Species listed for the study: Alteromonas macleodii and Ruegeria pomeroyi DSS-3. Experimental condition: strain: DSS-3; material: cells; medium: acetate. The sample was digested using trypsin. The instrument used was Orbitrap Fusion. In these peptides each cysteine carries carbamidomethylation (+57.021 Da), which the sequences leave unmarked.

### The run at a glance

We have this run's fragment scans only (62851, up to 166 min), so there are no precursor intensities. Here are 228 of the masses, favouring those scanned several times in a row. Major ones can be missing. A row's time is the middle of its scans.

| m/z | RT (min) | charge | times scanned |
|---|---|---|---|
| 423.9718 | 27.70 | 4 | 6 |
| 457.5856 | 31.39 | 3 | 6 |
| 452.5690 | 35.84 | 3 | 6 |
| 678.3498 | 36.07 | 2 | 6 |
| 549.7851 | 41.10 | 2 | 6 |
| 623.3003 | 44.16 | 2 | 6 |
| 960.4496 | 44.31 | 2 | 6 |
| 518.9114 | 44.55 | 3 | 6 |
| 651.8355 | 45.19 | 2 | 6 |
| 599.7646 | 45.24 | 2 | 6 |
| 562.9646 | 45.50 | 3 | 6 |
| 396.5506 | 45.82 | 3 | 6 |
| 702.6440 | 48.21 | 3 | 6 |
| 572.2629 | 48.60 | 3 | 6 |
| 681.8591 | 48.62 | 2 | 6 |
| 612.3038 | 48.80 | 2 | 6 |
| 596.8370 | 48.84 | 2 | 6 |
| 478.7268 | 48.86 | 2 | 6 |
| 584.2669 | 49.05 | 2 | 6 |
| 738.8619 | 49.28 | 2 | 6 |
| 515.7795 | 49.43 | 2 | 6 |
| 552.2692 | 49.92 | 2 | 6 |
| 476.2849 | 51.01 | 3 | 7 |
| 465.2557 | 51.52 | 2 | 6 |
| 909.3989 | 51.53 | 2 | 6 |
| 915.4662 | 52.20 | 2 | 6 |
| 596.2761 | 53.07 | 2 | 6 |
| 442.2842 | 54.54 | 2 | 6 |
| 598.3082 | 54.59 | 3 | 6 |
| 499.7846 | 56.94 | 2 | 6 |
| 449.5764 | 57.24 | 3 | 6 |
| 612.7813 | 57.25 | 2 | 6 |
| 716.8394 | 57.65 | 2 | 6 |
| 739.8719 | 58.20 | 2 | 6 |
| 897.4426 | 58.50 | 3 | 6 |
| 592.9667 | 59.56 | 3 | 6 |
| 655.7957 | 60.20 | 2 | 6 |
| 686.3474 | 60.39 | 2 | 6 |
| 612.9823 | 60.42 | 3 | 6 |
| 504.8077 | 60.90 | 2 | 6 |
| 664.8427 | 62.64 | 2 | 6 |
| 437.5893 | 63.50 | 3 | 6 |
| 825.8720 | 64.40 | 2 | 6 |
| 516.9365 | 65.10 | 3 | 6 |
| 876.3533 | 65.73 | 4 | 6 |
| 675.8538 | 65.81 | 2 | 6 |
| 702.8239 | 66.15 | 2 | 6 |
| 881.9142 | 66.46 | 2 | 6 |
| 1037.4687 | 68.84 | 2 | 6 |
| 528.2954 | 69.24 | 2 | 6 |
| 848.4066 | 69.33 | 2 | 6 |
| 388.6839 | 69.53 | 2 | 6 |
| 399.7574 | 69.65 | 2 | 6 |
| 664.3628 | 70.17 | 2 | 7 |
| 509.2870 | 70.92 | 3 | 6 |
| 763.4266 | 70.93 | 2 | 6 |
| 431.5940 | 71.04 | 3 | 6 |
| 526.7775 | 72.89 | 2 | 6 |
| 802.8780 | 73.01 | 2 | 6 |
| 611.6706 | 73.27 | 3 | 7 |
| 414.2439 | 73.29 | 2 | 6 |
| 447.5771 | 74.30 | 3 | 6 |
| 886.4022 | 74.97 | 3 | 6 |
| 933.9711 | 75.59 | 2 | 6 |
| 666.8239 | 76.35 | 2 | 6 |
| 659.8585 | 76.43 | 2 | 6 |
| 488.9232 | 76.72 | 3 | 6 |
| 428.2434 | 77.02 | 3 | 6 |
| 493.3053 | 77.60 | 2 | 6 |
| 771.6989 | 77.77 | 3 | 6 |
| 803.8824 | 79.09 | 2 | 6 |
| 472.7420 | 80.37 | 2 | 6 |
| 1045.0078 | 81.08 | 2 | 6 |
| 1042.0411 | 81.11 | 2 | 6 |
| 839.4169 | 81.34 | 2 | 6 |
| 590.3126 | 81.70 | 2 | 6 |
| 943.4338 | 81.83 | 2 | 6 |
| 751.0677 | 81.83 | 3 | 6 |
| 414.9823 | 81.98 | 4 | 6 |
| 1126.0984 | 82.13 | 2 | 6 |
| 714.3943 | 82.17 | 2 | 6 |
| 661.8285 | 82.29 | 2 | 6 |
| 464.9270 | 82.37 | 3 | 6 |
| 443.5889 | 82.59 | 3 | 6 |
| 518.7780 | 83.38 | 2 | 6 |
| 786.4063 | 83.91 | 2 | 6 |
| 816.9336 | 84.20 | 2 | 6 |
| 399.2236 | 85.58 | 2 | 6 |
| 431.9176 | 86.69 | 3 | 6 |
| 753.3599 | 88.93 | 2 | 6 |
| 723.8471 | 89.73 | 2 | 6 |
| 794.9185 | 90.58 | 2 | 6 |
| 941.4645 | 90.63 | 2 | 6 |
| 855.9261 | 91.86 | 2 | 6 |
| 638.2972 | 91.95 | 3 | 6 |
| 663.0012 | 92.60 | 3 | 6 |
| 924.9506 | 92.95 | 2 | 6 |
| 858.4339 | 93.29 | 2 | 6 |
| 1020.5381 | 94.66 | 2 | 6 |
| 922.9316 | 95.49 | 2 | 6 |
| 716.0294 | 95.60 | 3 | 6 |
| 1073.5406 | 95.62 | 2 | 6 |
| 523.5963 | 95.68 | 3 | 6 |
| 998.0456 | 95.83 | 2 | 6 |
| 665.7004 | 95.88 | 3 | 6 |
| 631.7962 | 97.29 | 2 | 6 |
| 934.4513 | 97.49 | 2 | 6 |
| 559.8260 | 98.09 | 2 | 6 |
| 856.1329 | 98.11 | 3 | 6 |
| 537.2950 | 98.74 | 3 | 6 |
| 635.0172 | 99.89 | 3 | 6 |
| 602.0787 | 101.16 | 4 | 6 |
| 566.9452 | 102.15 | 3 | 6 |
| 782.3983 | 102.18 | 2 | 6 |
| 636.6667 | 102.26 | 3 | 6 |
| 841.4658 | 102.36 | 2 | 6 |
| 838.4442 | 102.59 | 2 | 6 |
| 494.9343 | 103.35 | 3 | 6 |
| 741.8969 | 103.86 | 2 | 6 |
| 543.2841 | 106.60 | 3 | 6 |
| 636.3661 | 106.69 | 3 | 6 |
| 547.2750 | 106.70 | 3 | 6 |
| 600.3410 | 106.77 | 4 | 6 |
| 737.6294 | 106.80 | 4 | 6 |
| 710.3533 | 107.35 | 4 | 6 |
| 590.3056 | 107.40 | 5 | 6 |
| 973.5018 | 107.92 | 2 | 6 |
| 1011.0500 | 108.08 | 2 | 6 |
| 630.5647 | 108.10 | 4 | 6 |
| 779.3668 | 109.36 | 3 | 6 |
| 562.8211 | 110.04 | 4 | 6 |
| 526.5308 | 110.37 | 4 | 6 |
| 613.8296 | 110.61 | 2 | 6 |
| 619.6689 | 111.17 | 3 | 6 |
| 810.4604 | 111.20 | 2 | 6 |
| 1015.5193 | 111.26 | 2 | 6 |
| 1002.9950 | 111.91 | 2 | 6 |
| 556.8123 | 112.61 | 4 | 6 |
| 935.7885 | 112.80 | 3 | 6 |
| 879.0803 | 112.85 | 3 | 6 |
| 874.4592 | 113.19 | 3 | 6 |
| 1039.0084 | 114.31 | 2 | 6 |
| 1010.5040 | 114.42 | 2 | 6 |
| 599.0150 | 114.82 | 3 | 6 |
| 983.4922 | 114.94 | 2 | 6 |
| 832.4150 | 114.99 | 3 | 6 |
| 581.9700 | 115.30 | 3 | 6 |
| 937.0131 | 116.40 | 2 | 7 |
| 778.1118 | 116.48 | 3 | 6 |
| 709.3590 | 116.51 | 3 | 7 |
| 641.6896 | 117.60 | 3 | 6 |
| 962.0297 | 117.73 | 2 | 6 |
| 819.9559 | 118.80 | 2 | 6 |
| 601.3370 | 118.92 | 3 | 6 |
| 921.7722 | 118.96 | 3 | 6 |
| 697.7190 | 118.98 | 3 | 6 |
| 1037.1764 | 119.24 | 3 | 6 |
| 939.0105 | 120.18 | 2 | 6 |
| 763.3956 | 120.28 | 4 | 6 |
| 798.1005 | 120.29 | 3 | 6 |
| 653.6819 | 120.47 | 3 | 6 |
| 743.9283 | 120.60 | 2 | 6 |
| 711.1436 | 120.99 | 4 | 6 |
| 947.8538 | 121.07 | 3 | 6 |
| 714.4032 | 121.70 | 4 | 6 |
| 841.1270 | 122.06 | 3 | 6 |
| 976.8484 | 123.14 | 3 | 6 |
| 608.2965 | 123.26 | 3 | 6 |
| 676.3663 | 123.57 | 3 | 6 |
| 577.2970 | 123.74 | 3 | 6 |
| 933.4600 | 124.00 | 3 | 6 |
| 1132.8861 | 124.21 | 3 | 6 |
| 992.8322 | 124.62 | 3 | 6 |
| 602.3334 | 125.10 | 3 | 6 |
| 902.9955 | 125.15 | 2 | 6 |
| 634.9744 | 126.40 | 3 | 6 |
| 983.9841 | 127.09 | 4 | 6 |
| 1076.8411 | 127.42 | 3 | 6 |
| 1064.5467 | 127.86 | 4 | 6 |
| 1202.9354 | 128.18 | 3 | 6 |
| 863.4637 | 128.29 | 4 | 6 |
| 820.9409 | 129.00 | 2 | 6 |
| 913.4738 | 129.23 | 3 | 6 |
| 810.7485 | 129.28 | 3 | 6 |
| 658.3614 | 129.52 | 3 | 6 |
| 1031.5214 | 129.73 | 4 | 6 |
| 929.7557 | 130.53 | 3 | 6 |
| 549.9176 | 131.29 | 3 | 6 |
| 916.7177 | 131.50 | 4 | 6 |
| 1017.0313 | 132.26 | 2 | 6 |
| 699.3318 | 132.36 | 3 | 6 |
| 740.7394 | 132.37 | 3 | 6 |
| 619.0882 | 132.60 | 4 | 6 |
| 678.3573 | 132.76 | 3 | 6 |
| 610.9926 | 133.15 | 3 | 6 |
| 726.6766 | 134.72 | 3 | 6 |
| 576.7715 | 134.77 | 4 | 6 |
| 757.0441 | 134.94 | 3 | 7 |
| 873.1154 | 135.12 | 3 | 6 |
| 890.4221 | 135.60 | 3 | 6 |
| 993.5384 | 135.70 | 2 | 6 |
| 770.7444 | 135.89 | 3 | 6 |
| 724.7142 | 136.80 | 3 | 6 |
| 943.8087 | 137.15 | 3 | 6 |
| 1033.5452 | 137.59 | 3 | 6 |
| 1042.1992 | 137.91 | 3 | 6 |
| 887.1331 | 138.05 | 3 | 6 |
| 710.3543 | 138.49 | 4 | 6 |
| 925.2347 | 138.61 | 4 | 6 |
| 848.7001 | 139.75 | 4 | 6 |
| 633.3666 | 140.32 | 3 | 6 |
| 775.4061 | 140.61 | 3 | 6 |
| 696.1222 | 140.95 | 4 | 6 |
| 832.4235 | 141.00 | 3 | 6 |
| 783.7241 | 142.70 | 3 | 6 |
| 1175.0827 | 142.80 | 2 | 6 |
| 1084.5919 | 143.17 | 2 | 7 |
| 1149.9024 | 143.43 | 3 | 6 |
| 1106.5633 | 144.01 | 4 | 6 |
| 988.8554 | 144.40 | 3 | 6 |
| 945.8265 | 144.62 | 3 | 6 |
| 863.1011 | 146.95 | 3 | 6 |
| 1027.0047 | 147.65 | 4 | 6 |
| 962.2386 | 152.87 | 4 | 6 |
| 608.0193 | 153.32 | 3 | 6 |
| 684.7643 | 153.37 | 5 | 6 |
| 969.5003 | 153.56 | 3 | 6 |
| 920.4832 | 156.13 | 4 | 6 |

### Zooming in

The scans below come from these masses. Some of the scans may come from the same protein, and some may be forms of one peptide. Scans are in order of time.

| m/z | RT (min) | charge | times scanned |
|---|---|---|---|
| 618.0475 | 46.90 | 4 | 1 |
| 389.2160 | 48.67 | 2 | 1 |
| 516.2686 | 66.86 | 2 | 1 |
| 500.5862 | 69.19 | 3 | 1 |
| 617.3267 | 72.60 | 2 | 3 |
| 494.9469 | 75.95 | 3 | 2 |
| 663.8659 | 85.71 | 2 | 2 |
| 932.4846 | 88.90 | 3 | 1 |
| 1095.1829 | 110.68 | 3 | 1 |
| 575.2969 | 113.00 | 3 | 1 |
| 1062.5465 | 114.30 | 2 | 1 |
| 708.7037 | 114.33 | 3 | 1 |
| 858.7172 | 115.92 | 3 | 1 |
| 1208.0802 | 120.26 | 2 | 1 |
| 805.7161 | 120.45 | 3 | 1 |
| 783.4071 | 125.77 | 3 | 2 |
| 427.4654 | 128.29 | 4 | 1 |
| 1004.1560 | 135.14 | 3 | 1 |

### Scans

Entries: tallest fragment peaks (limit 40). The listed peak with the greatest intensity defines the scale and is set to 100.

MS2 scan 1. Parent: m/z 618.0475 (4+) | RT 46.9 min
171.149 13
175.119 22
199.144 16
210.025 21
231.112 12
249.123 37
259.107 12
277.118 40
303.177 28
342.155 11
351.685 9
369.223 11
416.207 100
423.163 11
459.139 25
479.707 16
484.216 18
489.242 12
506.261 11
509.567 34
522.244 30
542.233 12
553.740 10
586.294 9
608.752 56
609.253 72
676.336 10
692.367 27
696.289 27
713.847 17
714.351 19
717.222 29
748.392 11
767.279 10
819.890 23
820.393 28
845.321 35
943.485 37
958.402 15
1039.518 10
Peak annotations: none
Leading candidate: no peptide assigned

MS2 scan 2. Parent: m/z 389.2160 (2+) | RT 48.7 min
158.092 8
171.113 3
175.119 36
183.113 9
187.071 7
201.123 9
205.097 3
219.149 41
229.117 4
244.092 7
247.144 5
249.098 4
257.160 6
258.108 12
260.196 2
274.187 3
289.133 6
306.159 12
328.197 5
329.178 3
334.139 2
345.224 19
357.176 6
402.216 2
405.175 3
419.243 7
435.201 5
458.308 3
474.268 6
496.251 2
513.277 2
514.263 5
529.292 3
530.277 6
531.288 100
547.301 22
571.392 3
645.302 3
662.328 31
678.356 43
Peak annotations:
175.119,y1 +R
274.187,y2 +V
345.224,y3 +A
474.268,y4 +E
531.288,y5 +G
678.356,y6 +F
247.144,b2 +VF
158.092,y1-17
257.160,y2-17
328.197,y3-17
513.277,y5-18
514.263,y5-17
219.149,a2
171.113,int. AV
187.071,int. GE
205.097,int. FG
258.108,int. GEA
334.139,int. FGE
357.176,int. GEAV
405.175,int. FGEA
Leading candidate: VFGEAVR
Chance of being right: 0.98

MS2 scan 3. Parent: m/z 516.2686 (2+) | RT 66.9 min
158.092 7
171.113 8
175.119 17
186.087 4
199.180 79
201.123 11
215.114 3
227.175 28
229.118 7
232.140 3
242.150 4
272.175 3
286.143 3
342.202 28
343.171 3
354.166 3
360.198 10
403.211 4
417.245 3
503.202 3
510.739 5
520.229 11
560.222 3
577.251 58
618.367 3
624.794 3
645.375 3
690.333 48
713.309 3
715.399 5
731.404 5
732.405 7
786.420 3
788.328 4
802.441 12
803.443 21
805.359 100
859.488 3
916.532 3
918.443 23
Peak annotations:
175.119,y1 +R
232.140,y2 +G
360.198,y4 +GA
520.229,y5 +C
577.251,y6 +G
690.333,y7 +L
805.359,y8 +D
918.443,y9 +L
227.175,b2 +IL
342.202,b3 +D
158.092,y1-17
215.114,y2-17
343.171,y4-17
503.202,y5-17
560.222,y6-17
788.328,y8-17
199.180,a2
171.113,int. LG
186.087,int. GAG
201.123,int. LD-28
229.118,int. LD
Leading candidate: ILDLGCGAGR
Chance of being right: 0.99

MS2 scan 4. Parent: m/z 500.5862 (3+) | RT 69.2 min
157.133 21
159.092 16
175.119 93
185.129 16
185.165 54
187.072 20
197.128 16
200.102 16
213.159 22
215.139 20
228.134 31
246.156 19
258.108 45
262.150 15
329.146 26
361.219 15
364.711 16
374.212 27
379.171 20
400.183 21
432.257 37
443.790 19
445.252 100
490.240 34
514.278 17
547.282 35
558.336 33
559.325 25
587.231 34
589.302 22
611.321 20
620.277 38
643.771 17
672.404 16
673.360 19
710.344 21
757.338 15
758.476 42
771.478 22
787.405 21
Peak annotations:
175.119,y1 +R
246.156,y2 +A
374.212,y3 +Q
445.252,y4 +A
558.336,y5 +L
673.360,y6 +D
787.405,y7 +N
258.108,b3 +AAD
329.146,b4 +A
400.183,b5 +A
Leading candidate: AADAALAENDLAQAR
Chance of being right: 0.99

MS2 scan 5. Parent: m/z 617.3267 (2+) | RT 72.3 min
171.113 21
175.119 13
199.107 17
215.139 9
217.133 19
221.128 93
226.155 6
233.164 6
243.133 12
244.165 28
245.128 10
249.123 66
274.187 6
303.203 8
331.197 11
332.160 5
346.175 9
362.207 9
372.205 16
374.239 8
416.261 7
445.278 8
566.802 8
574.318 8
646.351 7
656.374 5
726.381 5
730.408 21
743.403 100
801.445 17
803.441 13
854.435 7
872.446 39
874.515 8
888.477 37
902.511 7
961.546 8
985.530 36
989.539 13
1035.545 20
Peak annotations:
303.203,y3 +GVK
374.239,y4 +A
445.278,y5 +A
574.318,y6 +E
730.408,y8 +GV
801.445,y9 +A
888.477,y10 +S
1035.545,y11 +F
566.802,y12^2+ +P
199.107,b2 +TP
346.175,b3 +F
171.113,a2
332.160,int. PFS
Leading candidate: TPFSAGVEAAGVK
Chance of being right: 0.99
Looks chimeric with: TFIEPTEQIR (2+, m/z 617.33): y1 175.119, b2 249.123, b3 362.207, y3 416.261, y5 646.351, y6 743.403, y7 872.446, y8 985.530

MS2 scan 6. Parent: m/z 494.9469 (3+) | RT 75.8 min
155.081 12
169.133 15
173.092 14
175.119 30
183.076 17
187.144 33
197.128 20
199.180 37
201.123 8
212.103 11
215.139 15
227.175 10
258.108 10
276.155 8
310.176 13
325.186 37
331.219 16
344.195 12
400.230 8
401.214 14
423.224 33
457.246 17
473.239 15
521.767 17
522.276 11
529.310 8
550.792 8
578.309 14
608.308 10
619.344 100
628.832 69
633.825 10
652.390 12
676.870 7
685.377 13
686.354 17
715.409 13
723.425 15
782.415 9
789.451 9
Peak annotations:
175.119,y1 +R
331.219,y2 +R
457.246,y7^2+
521.767,y8^2+ +E
578.309,y9^2+ +I
628.832,y10^2+ +T
685.377,y11^2+ +L
227.175,b2 +LL
782.415,y6-17
199.180,a2
Leading candidate: LLTIENPELERR
Chance of being right: 0.99

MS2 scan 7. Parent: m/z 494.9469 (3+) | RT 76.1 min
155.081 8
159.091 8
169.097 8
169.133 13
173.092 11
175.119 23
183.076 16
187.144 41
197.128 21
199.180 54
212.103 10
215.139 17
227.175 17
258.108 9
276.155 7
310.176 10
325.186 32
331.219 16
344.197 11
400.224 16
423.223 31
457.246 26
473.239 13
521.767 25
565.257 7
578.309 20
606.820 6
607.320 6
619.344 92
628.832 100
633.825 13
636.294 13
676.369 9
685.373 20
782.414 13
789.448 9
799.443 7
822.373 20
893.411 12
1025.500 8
The same precursor as scan 6 and at about the same time. The peaks in common include that scan's b2, y1, y2, y7^2+, y8^2+, y9^2+, y10^2+ and y11^2+.
Peak annotations:
175.119,y1 +R
331.219,y2 +R
799.443,y6
400.224,y6^2+
457.246,y7^2+ +N
521.767,y8^2+ +E
578.309,y9^2+ +I
628.832,y10^2+ +T
685.373,y11^2+ +L
227.175,b2 +LL
782.414,y6-17
1025.500,y8-17
676.369,y11-18^2+
199.180,a2
187.144,int. LT-28
197.128,int. LT-18
212.103,int. NP
215.139,int. LT
Leading candidate: LLTIENPELERR
Chance of being right: 0.99

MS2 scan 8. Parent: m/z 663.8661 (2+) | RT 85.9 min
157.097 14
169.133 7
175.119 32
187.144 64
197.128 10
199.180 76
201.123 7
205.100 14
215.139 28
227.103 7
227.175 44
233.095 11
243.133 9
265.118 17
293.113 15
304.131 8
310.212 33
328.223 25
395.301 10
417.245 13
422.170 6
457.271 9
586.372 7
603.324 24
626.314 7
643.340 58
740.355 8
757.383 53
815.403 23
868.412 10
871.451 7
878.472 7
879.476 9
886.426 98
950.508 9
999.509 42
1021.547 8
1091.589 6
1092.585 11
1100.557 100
Compared with scan 7, the neutral mass is about 156.10 Da lighter. Recurring here: scan 7's b2 and y1. Shifted by that mass: scan 7's y6 to 643.340 (y5 here).
Peak annotations:
175.119,y1 +R
417.245,y3 +LE
643.340,y5 +PE
757.383,y6 +N
886.426,y7 +E
999.509,y8 +I
1100.557,y9 +T
227.175,b2 +LL
328.223,b3 +T
626.314,y5-17
740.355,y6-17
868.412,y7-18
310.212,b3-18
199.180,a2
187.144,int. LT-28
197.128,int. LT-18
215.139,int. LT
227.103,int. PE
243.133,int. IE
Leading candidate: LLTIENPELER
Chance of being right: 0.99

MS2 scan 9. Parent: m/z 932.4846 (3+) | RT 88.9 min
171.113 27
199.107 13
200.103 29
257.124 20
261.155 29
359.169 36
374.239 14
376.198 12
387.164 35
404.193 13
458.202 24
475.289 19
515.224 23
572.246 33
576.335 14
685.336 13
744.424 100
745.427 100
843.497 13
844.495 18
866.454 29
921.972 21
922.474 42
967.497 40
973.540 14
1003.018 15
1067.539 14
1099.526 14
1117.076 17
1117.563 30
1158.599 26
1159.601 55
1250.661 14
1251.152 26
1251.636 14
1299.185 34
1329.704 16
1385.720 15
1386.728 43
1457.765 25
Peak annotations:
967.497,y19^2+
1003.018,y20^2+ +A
1067.539,y21^2+ +E
1117.076,y22^2+ +V
1250.661,y25^2+ +PAV
1299.185,y26^2+ +P
866.454,y26^3+
199.107,b2 +TP
171.113,a2
1251.152,y25^2+ isotope
Leading candidate: TPPPAVVEAPPVPDTDRPQGAAMLAAAR
Chance of being right: 0.60

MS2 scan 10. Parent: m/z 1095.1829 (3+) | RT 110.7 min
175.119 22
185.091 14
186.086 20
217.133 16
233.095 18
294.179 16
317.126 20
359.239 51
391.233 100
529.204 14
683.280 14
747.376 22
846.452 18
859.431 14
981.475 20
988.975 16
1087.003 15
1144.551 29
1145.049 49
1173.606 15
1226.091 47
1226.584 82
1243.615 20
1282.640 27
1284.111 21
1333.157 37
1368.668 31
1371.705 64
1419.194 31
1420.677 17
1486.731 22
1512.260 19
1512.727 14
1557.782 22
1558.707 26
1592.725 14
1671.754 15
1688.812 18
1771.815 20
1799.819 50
Peak annotations: none
Leading candidate: no peptide assigned
Several fragments fit a peptide of similar m/z: IGAEMMADPTHAEGFLQPFK (2+, m/z 1095.53): y2 294.179, y3 391.233, y10 1173.606, y12 1371.705, y13 1486.731, b16 1671.754, y15 1688.812, b17 1799.819

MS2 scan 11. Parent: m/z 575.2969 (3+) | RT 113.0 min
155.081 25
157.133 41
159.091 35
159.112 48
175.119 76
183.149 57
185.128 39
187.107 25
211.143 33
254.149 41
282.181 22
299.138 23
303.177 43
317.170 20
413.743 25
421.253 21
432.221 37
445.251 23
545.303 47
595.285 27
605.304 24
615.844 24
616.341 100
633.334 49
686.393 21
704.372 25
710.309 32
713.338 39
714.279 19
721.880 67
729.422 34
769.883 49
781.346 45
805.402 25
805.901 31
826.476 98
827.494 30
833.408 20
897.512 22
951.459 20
Peak annotations:
175.119,y1 +R
303.177,y3 +GA
432.221,y4 +E
545.303,y5 +L
616.341,y6 +A
729.422,y7 +L
826.476,y8 +P
413.743,y8^2+
897.512,y9 +A
299.138,a2
282.181,int. IAP
Leading candidate: YYGCGLIAPLALEGAR
Chance of being right: 0.99

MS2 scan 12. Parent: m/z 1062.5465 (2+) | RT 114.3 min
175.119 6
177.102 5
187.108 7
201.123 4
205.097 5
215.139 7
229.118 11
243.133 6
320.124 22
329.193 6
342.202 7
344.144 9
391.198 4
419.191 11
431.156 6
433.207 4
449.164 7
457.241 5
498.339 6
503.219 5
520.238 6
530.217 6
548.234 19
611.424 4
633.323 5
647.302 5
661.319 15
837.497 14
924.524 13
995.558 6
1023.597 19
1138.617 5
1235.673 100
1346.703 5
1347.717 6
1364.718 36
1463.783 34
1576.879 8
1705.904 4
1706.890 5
Peak annotations:
175.119,y1 +R
329.193,y3 +GP
837.497,y8
924.524,y9 +S
1023.597,y10 +V
1138.617,y11 +D
1235.673,y12 +P
1364.718,y13 +E
1463.783,y14 +V
1576.879,y15 +I
1705.904,y16 +E
205.097,b2 +GF
320.124,b3 +D
419.191,b4 +V
548.234,b5 +E
661.319,b6 +I
1346.703,y13-18
177.102,a2
391.198,a4
520.238,a5
633.323,a6
187.108,int. VS
201.123,int. VE-28
215.139,int. EI-28
229.118,int. VE
243.133,int. EI
342.202,int. VEI
344.144,int. DVE
1347.717,y13-18 isotope
Leading candidate: GFDVEIVEPDVSPLAVQGPR
Chance of being right: 0.99

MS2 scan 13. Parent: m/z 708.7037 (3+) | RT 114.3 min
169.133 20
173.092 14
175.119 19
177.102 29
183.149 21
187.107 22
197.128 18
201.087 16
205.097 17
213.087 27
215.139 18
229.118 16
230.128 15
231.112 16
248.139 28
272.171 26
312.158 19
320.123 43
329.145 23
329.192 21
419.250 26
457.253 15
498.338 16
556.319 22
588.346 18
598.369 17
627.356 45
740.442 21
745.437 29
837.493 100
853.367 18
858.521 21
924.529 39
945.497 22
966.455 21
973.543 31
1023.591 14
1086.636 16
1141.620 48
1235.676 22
Same neutral mass as scan 12, at another charge and at about the same time. The peaks in common include that scan's b2, b3, y1, y3, y8, y9, y10 and y12.
Peak annotations:
175.119,y1 +R
272.171,y2 +P
329.192,y3 +G
457.253,y4 +Q
556.319,y5 +V
627.356,y6 +A
740.442,y7 +L
837.493,y8 +P
419.250,y8^2+
924.529,y9 +S
1023.591,y10 +V
1235.676,y12 +PD
205.097,b2 +GF
320.123,b3 +D
177.102,a2
187.107,int. VS
213.087,int. PD
229.118,int. VE
312.158,int. PDV
Leading candidate: GFDVEIVEPDVSPLAVQGPR
Chance of being right: 0.99

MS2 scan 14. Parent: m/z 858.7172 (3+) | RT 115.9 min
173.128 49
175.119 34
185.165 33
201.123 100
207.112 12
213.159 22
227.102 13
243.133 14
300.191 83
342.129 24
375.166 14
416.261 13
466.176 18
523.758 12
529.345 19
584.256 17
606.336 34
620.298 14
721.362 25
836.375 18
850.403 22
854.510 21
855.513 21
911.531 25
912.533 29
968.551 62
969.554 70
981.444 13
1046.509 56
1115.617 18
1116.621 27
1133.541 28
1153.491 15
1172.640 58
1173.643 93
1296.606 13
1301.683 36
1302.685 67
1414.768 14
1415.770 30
Peak annotations: none
Leading candidate: no reliable match

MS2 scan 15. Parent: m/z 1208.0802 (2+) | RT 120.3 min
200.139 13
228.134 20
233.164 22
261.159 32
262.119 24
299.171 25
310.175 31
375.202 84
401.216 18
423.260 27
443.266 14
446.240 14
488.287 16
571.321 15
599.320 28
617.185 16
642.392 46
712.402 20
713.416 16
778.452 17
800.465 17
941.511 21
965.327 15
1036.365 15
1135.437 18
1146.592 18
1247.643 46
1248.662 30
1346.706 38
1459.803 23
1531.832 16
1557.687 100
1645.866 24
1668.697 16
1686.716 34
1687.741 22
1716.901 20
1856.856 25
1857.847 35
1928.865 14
Peak annotations:
310.175,y2 +YK
423.260,y3 +I
778.452,y7
941.511,y8 +Y
1557.687,y13
1686.716,y14 +E
261.159,b2 +LF
375.202,b3 +N
488.287,b4 +L
599.320,b6-17
712.402,b7-17
233.164,a2
200.139,int. NL-28
228.134,int. NL
262.119,int. FN
299.171,int. NLA
446.240,int. FNLA
617.185,int. PDCED
Leading candidate: LFNLAGLEPDCEDYGQAVIYK
Chance of being right: 0.99

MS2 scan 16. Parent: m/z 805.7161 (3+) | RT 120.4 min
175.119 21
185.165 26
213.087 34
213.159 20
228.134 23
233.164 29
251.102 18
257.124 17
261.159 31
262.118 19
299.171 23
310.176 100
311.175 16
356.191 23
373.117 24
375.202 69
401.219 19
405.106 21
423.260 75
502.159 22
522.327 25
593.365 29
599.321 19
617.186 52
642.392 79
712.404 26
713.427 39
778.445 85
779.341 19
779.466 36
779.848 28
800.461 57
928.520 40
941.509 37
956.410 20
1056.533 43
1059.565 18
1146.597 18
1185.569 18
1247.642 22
Same neutral mass as scan 15, in a different charge state and at about the same time. The peaks in common include that scan's b2, b3, y2, y3, y7 and y8.
Peak annotations:
310.176,y2 +YK
423.260,y3 +I
522.327,y4 +V
593.365,y5 +A
778.445,y7 +GQ
941.509,y8 +Y
1056.533,y9 +D
1185.569,y10 +E
779.341,y13^2+ +PDC
261.159,b2 +LF
375.202,b3 +N
599.321,b6-17
712.404,b7-17
233.164,a2
185.165,int. VI-28
213.087,int. PD
213.159,int. VI
228.134,int. NL
257.124,int. GQA
262.118,int. FN
299.171,int. NLA
356.191,int. NLAG
373.117,int. PDC
405.106,int. DCE
502.159,int. EPDC
617.186,int. PDCED
779.848,y13^2+ isotope
Leading candidate: LFNLAGLEPDCEDYGQAVIYK
Chance of being right: 0.90

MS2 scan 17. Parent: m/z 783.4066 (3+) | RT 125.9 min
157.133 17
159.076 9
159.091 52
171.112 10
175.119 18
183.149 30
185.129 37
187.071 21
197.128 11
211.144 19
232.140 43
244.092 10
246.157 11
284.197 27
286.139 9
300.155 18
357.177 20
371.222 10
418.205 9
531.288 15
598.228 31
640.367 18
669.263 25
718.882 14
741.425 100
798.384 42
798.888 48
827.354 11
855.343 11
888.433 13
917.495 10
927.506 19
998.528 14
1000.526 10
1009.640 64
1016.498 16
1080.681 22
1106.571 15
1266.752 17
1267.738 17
Peak annotations:
175.119,y1 +R
232.140,y2 +G
418.205,y4 +AD
531.288,y5 +L
741.425,y7 +PL
927.506,y8 +W
798.384,y14^2+
185.129,b2 +AL
284.197,b3 +V
640.367,b7
157.133,a2
159.076,int. GE-28
171.112,int. IG
183.149,int. IP-28
187.071,int. GE
211.144,int. IP
244.092,int. QD
300.155,int. GEI
357.177,int. IGGE
598.228,int. PPCQD
669.263,int. PPCQDA
159.091,immonium W
798.888,y14^2+ isotope
Leading candidate: ALVIGGEIPPCQDAWPLLADGR
Chance of being right: 0.99

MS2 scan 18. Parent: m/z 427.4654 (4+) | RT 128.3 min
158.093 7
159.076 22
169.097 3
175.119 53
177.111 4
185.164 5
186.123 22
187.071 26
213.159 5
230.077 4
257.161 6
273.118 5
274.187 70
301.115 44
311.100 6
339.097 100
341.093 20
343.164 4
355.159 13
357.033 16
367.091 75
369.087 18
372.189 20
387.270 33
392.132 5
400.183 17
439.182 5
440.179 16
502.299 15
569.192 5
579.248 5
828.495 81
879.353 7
Peak annotations: none
Leading candidate: none found

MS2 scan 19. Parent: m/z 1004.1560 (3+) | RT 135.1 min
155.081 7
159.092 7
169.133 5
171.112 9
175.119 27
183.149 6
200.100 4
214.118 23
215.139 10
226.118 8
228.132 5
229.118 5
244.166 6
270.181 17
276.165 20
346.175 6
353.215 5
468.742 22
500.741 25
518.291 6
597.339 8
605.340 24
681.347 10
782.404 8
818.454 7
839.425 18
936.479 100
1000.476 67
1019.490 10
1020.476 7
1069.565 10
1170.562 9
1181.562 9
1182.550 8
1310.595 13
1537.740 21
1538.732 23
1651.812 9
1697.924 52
Peak annotations: none
Leading candidate: no reliable match

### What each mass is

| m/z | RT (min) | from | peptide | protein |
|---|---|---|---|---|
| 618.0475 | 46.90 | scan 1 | unlabelled | - |
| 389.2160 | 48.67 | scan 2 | VFGEAVR | dmdA |
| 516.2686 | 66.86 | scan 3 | ILDLGCGAGR | Arsenite methyltransferase (Q5LQ06) |
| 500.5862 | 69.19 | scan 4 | AADAALAENDLAQAR | TIGR01620 family protein (Q5LNR3) |
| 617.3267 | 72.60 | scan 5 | TPFSAGVEAAGVK | dmdA |
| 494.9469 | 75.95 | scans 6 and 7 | LLTIENPELERR | Arsenite methyltransferase (Q5LQ06) |
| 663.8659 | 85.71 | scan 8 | LLTIENPELER | Arsenite methyltransferase (Q5LQ06) |
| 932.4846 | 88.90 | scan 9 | TPPPAVVEAPPVPDTDRPQGAAMLAAAR (uncertain) | TIGR01620 family protein (Q5LNR3), if the peptide is right |
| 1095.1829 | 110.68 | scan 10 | unlabelled | - |
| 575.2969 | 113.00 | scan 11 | YYGCGLIAPLALEGAR | Arsenite methyltransferase (Q5LQ06) |
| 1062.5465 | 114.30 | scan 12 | GFDVEIVEPDVSPLAVQGPR | dmdA |
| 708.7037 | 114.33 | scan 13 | GFDVEIVEPDVSPLAVQGPR | dmdA |
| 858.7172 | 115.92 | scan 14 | unlabelled | - |
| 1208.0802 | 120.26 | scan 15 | LFNLAGLEPDCEDYGQAVIYK | Arsenite methyltransferase (Q5LQ06) |
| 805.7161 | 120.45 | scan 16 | LFNLAGLEPDCEDYGQAVIYK | Arsenite methyltransferase (Q5LQ06) |
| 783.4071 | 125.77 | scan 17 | ALVIGGEIPPCQDAWPLLADGR | dmdA |
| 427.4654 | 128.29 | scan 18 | unlabelled | - |
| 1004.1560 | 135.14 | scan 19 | unlabelled | - |

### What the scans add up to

- Scans 2, 5, 12, 13 and 17: 4 peptides of Dimethylsulfoniopropionate demethylase DmdA (dmdA, Q5LS57). These scans cover residues 13-25, 138-157, 165-171 and 290-311 of its 364 residues.
- Scans 3, 6, 7, 8, 11, 15 and 16: 5 peptides of Arsenite methyltransferase (SPO2690, Q5LQ06). These scans cover residues 50-75, 227-238 and 251-271 of its 351 residues.